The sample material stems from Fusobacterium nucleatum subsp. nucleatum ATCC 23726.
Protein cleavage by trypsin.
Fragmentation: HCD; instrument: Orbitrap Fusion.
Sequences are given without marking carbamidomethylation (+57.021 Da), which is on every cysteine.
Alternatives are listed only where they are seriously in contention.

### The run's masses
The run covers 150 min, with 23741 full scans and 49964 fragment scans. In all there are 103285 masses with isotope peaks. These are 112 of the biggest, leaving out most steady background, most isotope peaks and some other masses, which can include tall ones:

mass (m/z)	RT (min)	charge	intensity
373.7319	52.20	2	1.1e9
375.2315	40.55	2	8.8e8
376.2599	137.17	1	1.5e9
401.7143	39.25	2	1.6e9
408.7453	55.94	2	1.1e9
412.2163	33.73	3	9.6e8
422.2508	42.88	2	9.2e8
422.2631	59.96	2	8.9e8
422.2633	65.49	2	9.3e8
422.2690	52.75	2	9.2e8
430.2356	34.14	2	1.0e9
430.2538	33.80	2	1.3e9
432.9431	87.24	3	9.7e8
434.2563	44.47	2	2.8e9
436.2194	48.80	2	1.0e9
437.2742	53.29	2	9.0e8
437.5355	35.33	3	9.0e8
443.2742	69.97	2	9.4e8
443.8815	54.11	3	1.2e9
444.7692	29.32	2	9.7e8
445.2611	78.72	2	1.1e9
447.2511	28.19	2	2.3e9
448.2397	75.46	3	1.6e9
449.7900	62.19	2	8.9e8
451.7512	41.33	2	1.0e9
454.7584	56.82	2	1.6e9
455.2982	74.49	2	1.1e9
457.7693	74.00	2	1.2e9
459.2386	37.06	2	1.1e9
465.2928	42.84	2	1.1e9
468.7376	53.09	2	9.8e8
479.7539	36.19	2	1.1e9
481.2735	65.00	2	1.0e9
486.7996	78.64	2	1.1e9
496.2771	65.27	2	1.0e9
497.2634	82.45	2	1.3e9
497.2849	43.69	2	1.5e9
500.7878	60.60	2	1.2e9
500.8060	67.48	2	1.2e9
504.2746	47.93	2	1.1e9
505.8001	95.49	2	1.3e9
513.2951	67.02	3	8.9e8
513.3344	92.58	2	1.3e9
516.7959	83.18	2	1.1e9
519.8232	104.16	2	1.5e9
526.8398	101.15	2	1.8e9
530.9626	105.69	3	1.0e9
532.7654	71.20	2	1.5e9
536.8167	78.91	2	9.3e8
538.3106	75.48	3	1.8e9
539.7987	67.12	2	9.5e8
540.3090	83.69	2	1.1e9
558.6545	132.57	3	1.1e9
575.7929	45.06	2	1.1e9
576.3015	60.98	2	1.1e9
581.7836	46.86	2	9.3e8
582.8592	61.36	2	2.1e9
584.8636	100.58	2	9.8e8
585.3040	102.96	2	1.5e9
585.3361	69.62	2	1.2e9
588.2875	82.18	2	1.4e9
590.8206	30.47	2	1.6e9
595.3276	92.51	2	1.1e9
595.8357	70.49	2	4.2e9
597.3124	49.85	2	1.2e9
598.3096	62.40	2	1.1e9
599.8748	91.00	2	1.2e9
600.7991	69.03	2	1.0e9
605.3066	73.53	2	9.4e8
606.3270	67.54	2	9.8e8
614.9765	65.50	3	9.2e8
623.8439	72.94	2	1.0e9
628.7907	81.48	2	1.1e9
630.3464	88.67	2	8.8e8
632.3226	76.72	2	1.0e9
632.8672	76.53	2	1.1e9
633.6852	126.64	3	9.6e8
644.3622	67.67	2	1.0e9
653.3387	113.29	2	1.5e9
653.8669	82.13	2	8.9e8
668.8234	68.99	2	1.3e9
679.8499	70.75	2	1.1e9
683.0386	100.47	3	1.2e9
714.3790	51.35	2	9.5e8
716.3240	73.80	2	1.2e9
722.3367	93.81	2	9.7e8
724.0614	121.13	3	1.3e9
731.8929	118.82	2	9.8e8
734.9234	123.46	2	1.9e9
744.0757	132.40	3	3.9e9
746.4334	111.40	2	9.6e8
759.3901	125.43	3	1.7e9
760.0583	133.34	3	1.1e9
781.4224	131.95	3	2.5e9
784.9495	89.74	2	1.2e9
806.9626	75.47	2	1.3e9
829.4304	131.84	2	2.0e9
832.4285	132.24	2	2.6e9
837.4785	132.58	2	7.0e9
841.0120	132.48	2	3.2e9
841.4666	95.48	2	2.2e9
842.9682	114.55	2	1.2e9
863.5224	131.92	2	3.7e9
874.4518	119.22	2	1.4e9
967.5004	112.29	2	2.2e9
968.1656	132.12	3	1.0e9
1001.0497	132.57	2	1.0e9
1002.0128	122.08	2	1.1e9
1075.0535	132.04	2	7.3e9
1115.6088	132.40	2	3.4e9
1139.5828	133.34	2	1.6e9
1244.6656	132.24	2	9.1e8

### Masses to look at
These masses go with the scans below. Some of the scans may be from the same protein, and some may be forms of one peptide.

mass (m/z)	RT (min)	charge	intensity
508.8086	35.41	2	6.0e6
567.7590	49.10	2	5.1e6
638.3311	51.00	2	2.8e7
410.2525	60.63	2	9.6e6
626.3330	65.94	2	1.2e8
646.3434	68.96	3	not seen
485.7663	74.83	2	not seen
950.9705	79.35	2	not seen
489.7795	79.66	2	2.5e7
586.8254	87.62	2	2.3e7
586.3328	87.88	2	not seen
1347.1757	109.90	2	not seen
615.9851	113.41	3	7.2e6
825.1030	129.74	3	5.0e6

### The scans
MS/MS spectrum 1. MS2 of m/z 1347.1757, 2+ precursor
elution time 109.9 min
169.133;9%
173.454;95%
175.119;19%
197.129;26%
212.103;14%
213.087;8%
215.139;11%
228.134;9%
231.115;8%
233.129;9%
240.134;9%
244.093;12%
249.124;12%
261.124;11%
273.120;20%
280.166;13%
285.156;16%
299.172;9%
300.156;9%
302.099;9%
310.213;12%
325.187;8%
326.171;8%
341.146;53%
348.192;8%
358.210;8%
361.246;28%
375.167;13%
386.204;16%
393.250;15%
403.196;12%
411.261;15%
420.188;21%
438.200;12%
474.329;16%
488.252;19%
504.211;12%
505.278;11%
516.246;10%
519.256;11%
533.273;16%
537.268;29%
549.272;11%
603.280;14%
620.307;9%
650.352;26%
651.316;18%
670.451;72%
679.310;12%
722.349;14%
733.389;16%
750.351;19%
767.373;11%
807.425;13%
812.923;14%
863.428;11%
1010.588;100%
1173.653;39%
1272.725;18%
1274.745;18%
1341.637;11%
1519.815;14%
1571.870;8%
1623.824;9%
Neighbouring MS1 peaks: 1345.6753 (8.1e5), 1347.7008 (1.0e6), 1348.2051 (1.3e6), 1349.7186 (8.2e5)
Ions assigned: nothing assigned
Best candidate: no peptide assigned

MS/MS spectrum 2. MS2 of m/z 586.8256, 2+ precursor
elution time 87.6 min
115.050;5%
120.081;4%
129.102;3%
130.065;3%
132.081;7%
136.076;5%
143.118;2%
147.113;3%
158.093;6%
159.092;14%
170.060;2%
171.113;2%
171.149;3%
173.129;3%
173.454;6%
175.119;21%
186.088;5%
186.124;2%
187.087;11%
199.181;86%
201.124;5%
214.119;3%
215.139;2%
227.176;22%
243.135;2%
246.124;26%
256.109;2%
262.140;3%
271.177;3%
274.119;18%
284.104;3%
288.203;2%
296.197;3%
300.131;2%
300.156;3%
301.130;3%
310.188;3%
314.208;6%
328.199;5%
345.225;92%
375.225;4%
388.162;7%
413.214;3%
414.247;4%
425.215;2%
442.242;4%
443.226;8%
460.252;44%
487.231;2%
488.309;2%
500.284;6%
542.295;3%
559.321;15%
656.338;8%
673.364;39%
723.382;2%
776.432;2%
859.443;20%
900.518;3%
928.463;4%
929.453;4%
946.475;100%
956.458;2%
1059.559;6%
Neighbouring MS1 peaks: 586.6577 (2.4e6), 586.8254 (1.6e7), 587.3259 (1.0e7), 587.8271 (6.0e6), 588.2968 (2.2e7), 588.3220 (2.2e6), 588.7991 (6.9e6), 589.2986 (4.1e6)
Ions assigned: 946.475 = y8, 345.225 = y3, 199.181 = a2, 460.252 = y4, 673.364 = y6, 246.124 = internal SW-CO, 227.176 = b2, 175.119 = y1, 859.443 = y7, 274.119 = internal SW, 559.321 = y5, 159.092 = Imm-W, 656.338 = y6-NH3, 443.226 = y4-NH3, 388.162 = internal SWN, 1059.559 = y9, 500.284 = b4, 158.093 = y1-NH3, 314.208 = b3, 201.124 = internal IS, 328.199 = y3-NH3, 442.242 = y4-H2O, 928.463 = y8-H2O, 929.453 = y8-NH3, 296.197 = b3-H2O, 214.119 = internal NV, 173.129 = internal IS-CO, 301.130 = internal WN, 271.177 = y2-NH3, 542.295 = y5-NH3, 487.231 = internal SWNV, 143.118 = internal GI-CO, 256.109 = internal SW-H2O, 186.124 = internal NV-CO, 171.113 = internal GI, 288.203 = y2
Best candidate: LISWNVN[Deamidated]GIR
Match probability: 0.99
Protein: Exodeoxyribonuclease III (xth, D5RE30)

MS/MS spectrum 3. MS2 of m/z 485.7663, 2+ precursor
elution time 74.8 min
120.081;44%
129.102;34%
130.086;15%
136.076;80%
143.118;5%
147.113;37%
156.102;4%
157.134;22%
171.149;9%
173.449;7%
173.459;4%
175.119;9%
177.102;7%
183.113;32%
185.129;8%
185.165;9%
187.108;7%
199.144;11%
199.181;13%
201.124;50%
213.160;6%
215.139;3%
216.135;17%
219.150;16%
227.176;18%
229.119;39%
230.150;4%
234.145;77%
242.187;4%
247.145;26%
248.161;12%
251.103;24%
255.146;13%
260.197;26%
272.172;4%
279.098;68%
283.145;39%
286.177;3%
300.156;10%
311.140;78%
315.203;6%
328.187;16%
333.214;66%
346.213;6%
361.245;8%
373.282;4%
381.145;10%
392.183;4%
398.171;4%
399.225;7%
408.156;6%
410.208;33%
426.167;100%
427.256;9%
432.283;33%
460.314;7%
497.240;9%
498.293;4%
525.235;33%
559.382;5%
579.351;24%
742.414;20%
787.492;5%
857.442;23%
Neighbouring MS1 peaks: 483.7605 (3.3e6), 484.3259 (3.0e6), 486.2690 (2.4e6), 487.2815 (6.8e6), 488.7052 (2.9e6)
Ions assigned: 426.167 = internal DYF, 136.076 = Imm-Y, 311.140 = internal YF, 234.145 = y2, 279.098 = internal DY, 333.214 = y3, 201.124 = a2, 120.081 = Imm-F, 229.119 = b2, 283.145 = internal YF-CO, 147.113 = y1, 129.102 = y1-H2O, 432.283 = y4, 525.235 = internal DYFV, 410.208 = internal YFV, 247.145 = internal FV, 251.103 = internal DY-CO, 579.351 = y5, 857.442 = y7, 742.414 = y6, 216.135 = y2-H2O, 219.150 = internal FV-CO, 130.086 = y1-NH3, 199.144 = internal VV, 171.149 = internal VV-CO, 187.108 = internal VS, 315.203 = y3-H2O, 346.213 = internal FVV, 392.183 = b3, 286.177 = internal VVS
Best candidate: IDYFVVSK
Match probability: 0.99
Protein: Exodeoxyribonuclease III (xth, D5RE30)

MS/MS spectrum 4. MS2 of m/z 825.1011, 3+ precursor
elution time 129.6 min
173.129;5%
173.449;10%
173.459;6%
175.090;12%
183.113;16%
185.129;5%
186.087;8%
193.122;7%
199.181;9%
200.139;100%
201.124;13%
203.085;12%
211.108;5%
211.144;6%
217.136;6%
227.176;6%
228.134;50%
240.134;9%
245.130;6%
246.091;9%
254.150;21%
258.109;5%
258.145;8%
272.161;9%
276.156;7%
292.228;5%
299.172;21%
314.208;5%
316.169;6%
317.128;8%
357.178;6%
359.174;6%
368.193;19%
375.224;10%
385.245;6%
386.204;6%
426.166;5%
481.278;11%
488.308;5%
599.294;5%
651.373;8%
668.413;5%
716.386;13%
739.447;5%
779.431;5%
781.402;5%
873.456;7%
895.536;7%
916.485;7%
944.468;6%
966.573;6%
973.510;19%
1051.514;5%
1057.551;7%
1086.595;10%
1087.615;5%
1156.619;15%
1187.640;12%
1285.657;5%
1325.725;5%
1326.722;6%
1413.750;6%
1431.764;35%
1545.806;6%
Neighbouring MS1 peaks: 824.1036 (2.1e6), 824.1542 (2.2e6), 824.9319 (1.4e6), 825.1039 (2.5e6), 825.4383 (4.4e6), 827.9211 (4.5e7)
Ions assigned: 200.139 = a2, 228.134 = b2, 1431.764 = y12, 299.172 = b3, 254.150 = internal IAS-H2O, 973.510 = y8, 368.193 = b4-H2O, 183.113 = internal SL-H2O, 201.124 = internal SL, 716.386 = y12^2+, 1187.640 = y10, 481.278 = b5-H2O, 1086.595 = y9, 375.224 = y3, 246.091 = internal MN, 272.161 = internal IAS, 199.181 = internal LI-CO, 258.145 = y2-H2O, 317.128 = internal MNA, 651.373 = y5, 186.087 = internal NA, 276.156 = y2, 916.485 = y7, 217.136 = internal IM-CO, 1545.806 = y13, 227.176 = internal LI, 385.245 = internal IASL, 245.130 = internal IM, 359.174 = internal IMN, 386.204 = b4, 1413.750 = y12-H2O, 314.208 = internal SLI, 185.129 = internal IA, 211.108 = b2-NH3, 173.129 = internal SL-CO, 779.431 = y6, 488.308 = y4
Best candidate: NIASLIMNANPFTLGHQYLVEK
Match probability: 0.99
Protein: [Citrate [pro-3S]-lyase] ligase (citC, D5R9X8)

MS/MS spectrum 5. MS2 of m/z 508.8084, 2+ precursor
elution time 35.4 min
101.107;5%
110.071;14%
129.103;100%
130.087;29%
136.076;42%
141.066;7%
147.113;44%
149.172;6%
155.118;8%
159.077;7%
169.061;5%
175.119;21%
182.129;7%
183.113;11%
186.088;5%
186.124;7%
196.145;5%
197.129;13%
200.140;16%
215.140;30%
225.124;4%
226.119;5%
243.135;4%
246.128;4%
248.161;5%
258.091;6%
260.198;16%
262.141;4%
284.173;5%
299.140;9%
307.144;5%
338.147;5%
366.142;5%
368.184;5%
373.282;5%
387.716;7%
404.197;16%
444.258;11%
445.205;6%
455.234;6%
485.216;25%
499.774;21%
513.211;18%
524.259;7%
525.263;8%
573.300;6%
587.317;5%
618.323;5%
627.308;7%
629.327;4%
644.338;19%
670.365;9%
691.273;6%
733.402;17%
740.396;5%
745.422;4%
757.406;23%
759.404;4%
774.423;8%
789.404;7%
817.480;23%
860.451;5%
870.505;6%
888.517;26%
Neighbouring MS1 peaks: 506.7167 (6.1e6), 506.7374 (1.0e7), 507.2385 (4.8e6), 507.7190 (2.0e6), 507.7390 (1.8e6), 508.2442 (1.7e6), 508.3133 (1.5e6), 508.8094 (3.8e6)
Ions assigned: 129.103 = y1-H2O, 147.113 = y1, 130.087 = y1-NH3, 888.517 = y9, 817.480 = y8, 644.338 = b7, 200.140 = b2, 260.198 = y2, 183.113 = b2-NH3, 627.308 = b7-NH3, 182.129 = b2-H2O, 573.300 = b6, 870.505 = b9, 373.282 = y3, 101.107 = a1, 740.396 = b8-NH3
Best candidate: KAGTTNALLK
Match probability: 0.99
Protein: TonB-dependent receptor plug domain protein (HMPREF0397_1632, D5REJ7)

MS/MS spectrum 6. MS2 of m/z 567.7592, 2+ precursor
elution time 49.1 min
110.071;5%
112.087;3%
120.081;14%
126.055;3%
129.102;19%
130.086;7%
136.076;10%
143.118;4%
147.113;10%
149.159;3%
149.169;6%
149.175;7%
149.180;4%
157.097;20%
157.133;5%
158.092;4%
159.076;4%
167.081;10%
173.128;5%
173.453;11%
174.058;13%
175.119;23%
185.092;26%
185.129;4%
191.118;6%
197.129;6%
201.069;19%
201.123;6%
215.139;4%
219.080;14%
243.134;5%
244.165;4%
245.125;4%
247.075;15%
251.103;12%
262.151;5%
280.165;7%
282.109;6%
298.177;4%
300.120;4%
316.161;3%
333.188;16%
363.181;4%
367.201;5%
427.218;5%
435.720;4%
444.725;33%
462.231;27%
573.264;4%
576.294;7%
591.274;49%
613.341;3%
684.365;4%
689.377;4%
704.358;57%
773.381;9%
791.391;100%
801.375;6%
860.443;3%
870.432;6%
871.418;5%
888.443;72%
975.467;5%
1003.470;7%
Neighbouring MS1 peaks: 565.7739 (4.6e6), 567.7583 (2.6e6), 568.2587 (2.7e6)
Ions assigned: 791.391 = y7, 888.443 = y8, 704.358 = y6, 591.274 = y5, 444.725 = y8^2+, 462.231 = y4, 185.092 = internal PS, 175.119 = y1, 157.097 = internal PS-CO, 333.188 = y3, 247.075 = b2, 219.080 = a2, 167.081 = internal PS-H2O, 773.381 = y7-H2O, 280.165 = internal PSL-H2O, 1003.470 = y9, 201.123 = internal SL, 870.432 = y8-H2O, 282.109 = internal DPS-H2O, 243.134 = internal LE, 262.151 = y2, 173.128 = internal SL-CO, 427.218 = internal PSLE, 871.418 = y8-NH3, 435.720 = y8-H2O^2+, 298.177 = internal PSL, 245.125 = y2-NH3, 158.092 = y1-NH3, 159.076 = internal AS, 300.120 = internal DPS, 573.264 = y5-H2O, 215.139 = internal LE-CO, 316.161 = y3-NH3, 112.087 = Imm-R-NH3
Best candidate: MDPSLEEASR
Match probability: 0.99
Protein: ABC transporter, permease protein (sfuB, D5RA85)

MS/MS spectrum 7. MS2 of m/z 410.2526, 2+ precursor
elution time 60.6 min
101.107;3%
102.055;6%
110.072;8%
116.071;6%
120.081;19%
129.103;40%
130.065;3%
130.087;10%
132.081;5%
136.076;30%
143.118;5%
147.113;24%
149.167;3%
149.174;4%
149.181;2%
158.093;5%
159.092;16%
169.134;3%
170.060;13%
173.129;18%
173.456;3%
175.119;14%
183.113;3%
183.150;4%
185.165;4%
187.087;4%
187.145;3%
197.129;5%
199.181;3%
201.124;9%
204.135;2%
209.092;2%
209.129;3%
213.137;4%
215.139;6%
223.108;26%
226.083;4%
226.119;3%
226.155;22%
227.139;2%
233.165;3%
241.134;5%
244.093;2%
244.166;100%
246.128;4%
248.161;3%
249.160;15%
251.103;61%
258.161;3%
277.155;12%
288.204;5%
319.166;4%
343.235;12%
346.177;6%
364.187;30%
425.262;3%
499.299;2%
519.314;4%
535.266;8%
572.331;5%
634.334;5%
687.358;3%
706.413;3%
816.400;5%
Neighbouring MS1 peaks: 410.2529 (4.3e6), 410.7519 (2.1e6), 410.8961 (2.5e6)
Ions assigned: 244.166 = y2, 129.103 = y1-H2O, 364.187 = b3, 136.076 = Imm-Y, 147.113 = y1, 226.155 = y2-H2O, 173.129 = a2, 343.235 = y3, 130.087 = y1-NH3, 201.124 = b2, 346.177 = b3-H2O, 706.413 = y6, 101.107 = Imm-K, 183.113 = b2-H2O, 227.139 = y2-NH3
Best candidate: ISYIVPK
Match probability: 0.99
Protein: TonB-dependent receptor plug domain protein (HMPREF0397_1632, D5REJ7)

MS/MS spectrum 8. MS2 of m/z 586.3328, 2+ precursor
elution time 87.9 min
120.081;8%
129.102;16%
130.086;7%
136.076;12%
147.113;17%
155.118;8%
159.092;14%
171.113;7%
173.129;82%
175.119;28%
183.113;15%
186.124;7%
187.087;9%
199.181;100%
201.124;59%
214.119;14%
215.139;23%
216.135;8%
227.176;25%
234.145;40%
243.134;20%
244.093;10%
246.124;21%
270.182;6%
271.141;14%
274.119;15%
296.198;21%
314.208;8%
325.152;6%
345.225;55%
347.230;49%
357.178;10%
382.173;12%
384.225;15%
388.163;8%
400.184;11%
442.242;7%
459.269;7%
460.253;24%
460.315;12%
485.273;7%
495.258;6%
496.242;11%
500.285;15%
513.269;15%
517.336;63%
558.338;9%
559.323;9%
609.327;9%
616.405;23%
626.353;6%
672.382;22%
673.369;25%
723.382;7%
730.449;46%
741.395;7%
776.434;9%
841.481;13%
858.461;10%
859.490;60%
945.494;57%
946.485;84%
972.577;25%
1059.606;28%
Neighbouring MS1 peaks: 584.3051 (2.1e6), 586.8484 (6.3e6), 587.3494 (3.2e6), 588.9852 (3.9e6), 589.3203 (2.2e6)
Against scan 2, the neutral mass is about 0.99 Da lighter. Shared peaks include that scan's b2, b3, b4, y1 and y3. Moved by the same mass: that scan's y4 to 459.269, y5 to 558.338, y6 to 672.382, y7 to 858.461, y8 to 945.494.
Ions assigned: 199.181 = a2, 945.494 = y8, 345.225 = y3, 175.119 = y1, 227.176 = b2, 672.382 = y6, 296.198 = b3-H2O, 384.225 = internal VNGI, 500.285 = b4, 159.092 = Imm-W, 271.141 = internal VNG, 858.461 = y7, 558.338 = y5, 314.208 = b3, 388.163 = internal SWN, 459.269 = y4, 442.242 = y4-NH3
Best candidate: LISWNVNGIR
Match probability: 0.99
Protein: Exodeoxyribonuclease III (xth, D5RE30)
Probably mixed in: LSIENVGILSK, 2+, precursor 586.85. Ions: 147.113 = y1, 201.124 = b2, 234.145 = y2, 347.230 = y3, 460.315 = y4, 517.336 = y5, 616.405 = y6, 730.449 = y7, 859.490 = y8, 972.577 = y9, 1059.606 = y10

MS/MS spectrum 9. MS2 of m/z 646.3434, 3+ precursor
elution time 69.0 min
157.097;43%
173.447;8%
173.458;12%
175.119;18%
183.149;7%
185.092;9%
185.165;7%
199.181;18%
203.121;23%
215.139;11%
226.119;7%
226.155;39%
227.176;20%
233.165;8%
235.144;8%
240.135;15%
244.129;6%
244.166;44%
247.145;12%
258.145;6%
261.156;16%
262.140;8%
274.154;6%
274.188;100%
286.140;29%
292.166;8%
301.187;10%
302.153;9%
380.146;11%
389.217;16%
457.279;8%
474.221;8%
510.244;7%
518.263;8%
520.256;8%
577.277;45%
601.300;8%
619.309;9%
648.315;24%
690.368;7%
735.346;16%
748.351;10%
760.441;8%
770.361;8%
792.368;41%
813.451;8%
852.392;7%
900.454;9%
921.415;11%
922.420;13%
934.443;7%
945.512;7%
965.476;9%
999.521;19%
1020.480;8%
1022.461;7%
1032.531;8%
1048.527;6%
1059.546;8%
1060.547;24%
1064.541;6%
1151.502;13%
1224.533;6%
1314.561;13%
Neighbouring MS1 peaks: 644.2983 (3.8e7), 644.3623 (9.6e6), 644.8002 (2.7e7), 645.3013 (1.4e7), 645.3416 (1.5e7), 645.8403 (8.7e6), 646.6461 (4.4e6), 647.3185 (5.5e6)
Ions assigned: nothing assigned
Best candidate: unknown
Seems to contain ions of: GVELPKYETEGSAGMDVR, 3+, precursor 646.65. Ions: 157.097 = b2, 175.119 = y1, 274.188 = y2, 286.140 = b3, 389.217 = y3, 520.256 = y4, 577.277 = y5, 648.315 = y6, 735.346 = y7, 792.368 = y8, 921.415 = y9, 1022.461 = y10, 1151.502 = y11, 1314.561 = y12

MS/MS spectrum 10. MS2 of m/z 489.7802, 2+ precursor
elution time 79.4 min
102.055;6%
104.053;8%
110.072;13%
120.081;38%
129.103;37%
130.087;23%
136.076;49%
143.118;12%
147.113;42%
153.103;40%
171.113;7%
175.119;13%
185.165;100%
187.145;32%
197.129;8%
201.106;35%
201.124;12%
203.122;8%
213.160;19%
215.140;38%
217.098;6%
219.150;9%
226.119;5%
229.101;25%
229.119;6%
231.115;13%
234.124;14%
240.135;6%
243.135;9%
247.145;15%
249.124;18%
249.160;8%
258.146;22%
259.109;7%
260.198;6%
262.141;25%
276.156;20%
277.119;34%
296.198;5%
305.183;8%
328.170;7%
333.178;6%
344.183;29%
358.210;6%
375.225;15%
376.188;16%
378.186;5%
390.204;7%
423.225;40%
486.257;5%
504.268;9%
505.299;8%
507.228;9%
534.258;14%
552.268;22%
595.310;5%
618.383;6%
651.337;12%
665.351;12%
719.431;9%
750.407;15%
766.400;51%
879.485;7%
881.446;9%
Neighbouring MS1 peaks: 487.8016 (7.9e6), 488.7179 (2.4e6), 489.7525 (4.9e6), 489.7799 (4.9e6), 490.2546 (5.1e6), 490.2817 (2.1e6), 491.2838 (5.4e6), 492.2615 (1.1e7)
Ions assigned: 185.165 = a2, 766.400 = y6, 147.113 = y1, 423.225 = y3, 120.081 = Imm-F, 129.103 = y1-H2O, 344.183 = internal TLE, 130.087 = y1-NH3, 258.146 = y2-H2O, 552.268 = y4, 276.156 = y2, 213.160 = b2, 534.258 = y4-H2O, 665.351 = y5, 390.204 = internal LEF, 879.485 = y7, 102.055 = Imm-E, 333.178 = y5^2+, 296.198 = b3-H2O
Best candidate: VITLEFEK
Match probability: 0.99
Protein: Exodeoxyribonuclease III (xth, D5RE30)

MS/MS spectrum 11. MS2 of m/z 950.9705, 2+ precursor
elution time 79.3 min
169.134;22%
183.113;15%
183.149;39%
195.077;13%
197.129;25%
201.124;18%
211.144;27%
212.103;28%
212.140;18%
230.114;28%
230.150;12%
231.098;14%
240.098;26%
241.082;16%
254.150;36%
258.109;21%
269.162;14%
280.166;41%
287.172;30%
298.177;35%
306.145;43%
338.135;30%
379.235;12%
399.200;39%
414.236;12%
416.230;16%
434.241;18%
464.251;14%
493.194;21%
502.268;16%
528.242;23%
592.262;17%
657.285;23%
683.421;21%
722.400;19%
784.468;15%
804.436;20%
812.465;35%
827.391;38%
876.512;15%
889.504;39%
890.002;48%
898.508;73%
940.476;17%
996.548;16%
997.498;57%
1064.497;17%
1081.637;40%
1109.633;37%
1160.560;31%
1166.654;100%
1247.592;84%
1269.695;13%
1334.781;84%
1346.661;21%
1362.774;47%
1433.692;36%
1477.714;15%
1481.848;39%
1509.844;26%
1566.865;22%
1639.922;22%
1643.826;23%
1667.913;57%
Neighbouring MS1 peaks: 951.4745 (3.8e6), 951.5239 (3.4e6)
Ions assigned: 1247.592 = y11, 997.498 = y9, 280.166 = internal PLS-H2O, 399.200 = y3, 827.391 = y7, 1433.692 = y13, 298.177 = internal PLS, 1160.560 = y10, 338.135 = b3-NH3, 230.114 = a2, 240.098 = b2-H2O, 657.285 = y5, 528.242 = y4, 1643.826 = y15, 1346.661 = y12, 258.109 = b2, 940.476 = y8, 241.082 = b2-NH3
Best candidate: QEPLSVSYGLGIEEHDK
Match probability: 0.99
Protein: Exodeoxyribonuclease III (xth, D5RE30)

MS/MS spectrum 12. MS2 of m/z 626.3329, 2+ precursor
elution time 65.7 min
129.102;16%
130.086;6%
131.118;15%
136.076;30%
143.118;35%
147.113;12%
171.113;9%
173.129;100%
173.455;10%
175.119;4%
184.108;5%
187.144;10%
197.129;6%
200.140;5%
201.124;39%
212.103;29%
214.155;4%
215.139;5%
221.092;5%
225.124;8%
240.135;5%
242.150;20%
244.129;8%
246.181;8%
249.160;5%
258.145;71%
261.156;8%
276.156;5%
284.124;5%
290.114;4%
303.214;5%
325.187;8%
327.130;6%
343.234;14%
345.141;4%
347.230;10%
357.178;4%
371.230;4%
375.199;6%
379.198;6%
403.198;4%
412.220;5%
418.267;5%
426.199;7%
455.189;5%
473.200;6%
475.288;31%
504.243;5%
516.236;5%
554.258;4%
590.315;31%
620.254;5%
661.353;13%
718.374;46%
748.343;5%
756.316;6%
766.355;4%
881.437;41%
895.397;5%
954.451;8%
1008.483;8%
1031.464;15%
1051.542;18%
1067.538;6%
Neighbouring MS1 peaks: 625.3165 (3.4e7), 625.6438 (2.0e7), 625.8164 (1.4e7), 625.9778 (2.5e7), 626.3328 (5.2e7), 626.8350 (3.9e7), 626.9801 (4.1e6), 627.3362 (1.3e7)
Ions assigned: nothing assigned
Best candidate: none found

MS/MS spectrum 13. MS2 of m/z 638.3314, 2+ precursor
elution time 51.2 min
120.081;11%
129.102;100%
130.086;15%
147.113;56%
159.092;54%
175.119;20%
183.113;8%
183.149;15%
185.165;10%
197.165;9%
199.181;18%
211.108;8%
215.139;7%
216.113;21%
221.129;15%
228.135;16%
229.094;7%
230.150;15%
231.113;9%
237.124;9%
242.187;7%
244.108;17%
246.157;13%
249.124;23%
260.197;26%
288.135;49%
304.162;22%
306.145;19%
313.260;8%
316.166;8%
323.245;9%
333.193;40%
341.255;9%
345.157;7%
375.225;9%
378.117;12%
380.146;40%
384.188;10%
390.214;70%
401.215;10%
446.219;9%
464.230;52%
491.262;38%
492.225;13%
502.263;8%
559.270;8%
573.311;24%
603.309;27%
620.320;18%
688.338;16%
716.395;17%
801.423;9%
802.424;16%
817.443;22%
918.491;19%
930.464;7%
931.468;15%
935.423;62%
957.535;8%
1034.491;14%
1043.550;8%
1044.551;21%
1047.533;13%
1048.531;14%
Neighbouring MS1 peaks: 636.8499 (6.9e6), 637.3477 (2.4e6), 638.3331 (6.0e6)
Ions assigned: 603.309 = y5, 304.162 = y2, 817.443 = y7, 175.119 = y1, 918.491 = y8, 716.395 = y6, 228.135 = b2, 1048.531 = y9 iso1, 1047.533 = y9, 401.215 = y3, 384.188 = y3-NH3, 211.108 = b2-NH3, 559.270 = b5, 502.263 = y4
Best candidate: LNETTITTPER isolated at M+1
Match probability: 0.99
Protein: TonB-dependent receptor plug domain protein (HMPREF0397_1632, D5REJ7)

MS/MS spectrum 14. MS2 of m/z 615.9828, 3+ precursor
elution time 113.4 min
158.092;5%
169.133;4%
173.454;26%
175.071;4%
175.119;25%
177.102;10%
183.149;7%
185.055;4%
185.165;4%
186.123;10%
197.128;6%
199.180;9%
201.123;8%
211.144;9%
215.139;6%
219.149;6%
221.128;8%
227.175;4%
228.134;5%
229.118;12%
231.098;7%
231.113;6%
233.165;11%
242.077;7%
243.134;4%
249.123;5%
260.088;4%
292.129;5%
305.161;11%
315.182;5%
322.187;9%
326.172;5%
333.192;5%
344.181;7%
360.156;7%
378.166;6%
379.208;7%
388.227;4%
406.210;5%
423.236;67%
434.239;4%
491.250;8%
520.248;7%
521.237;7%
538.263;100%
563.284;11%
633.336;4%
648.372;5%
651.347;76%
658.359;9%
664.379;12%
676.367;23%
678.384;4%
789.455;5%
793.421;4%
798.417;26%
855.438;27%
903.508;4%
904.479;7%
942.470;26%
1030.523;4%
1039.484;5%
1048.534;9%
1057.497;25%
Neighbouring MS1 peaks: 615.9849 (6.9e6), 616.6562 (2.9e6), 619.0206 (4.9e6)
Ions assigned: 538.263 = y4, 651.347 = y5, 423.236 = y3, 855.438 = y7, 798.417 = y6, 942.470 = y8, 175.119 = y1, 1057.497 = y9, 676.367 = b6, 229.118 = internal LD, 563.284 = b5, 305.161 = y2-NH3, 186.123 = b2, 322.187 = y2, 658.359 = b6-H2O, 199.180 = internal LL-CO, 1048.534 = b10, 491.250 = internal FTEL, 201.123 = internal LD-CO, 221.128 = internal FT-CO, 242.077 = internal DSG-H2O, 521.237 = y4-NH3, 360.156 = internal FTE-H2O, 344.181 = internal TEL, 231.098 = internal TE, 520.248 = y4-H2O, 904.479 = b8, 378.166 = internal FTE, 231.113 = internal FT-H2O, 215.139 = internal EL-CO, 249.123 = internal FT, 1039.484 = y9-H2O, 648.372 = a6, 333.192 = b3, 158.092 = y1-NH3, 406.210 = y3-NH3, 292.129 = internal SGF, 326.172 = internal TEL-H2O, 789.455 = b7, 315.182 = b3-H2O, 227.175 = internal LL, 1030.523 = b10-H2O, 434.239 = b4, 243.134 = internal EL, 260.088 = internal DSG, 633.336 = y5-H2O
Best candidate: GKFTELLDSGFIDTFR
Match probability: 0.99
Protein: Exodeoxyribonuclease III (xth, D5RE30)

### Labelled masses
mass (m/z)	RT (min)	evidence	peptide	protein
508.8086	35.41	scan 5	KAGTTNALLK	TonB-dependent receptor plug domain protein (D5REJ7)
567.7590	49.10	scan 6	MDPSLEEASR	sfuB
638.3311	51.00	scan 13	LNETTITTPER isolated at M+1	TonB-dependent receptor plug domain protein (D5REJ7)
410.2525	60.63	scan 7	ISYIVPK	TonB-dependent receptor plug domain protein (D5REJ7)
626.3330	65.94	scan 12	not assigned	-
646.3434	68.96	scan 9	not assigned	-
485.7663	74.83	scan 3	IDYFVVSK	xth
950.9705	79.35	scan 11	QEPLSVSYGLGIEEHDK	xth
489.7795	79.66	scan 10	VITLEFEK	xth
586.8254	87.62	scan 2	LISWNVN[Deamidated]GIR	xth
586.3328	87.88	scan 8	LISWNVNGIR	xth
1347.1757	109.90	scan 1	not assigned	-
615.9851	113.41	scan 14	GKFTELLDSGFIDTFR	xth
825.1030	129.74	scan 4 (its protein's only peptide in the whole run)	NIASLIMNANPFTLGHQYLVEK	citC (rests on one peptide)

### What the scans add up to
- Scans 2, 3, 8, 10, 11 and 14: 5 peptides of Exodeoxyribonuclease III (xth, D5RE30). These scans cover residues 3-12, 71-87, 91-98, 172-187 and 215-222 of its 253 residues.
- Scans 5, 7 and 13: 3 peptides of TonB-dependent receptor plug domain protein (HMPREF0397_1632, D5REJ7). These scans cover residues 29-39, 260-269 and 523-529 of its 647 residues.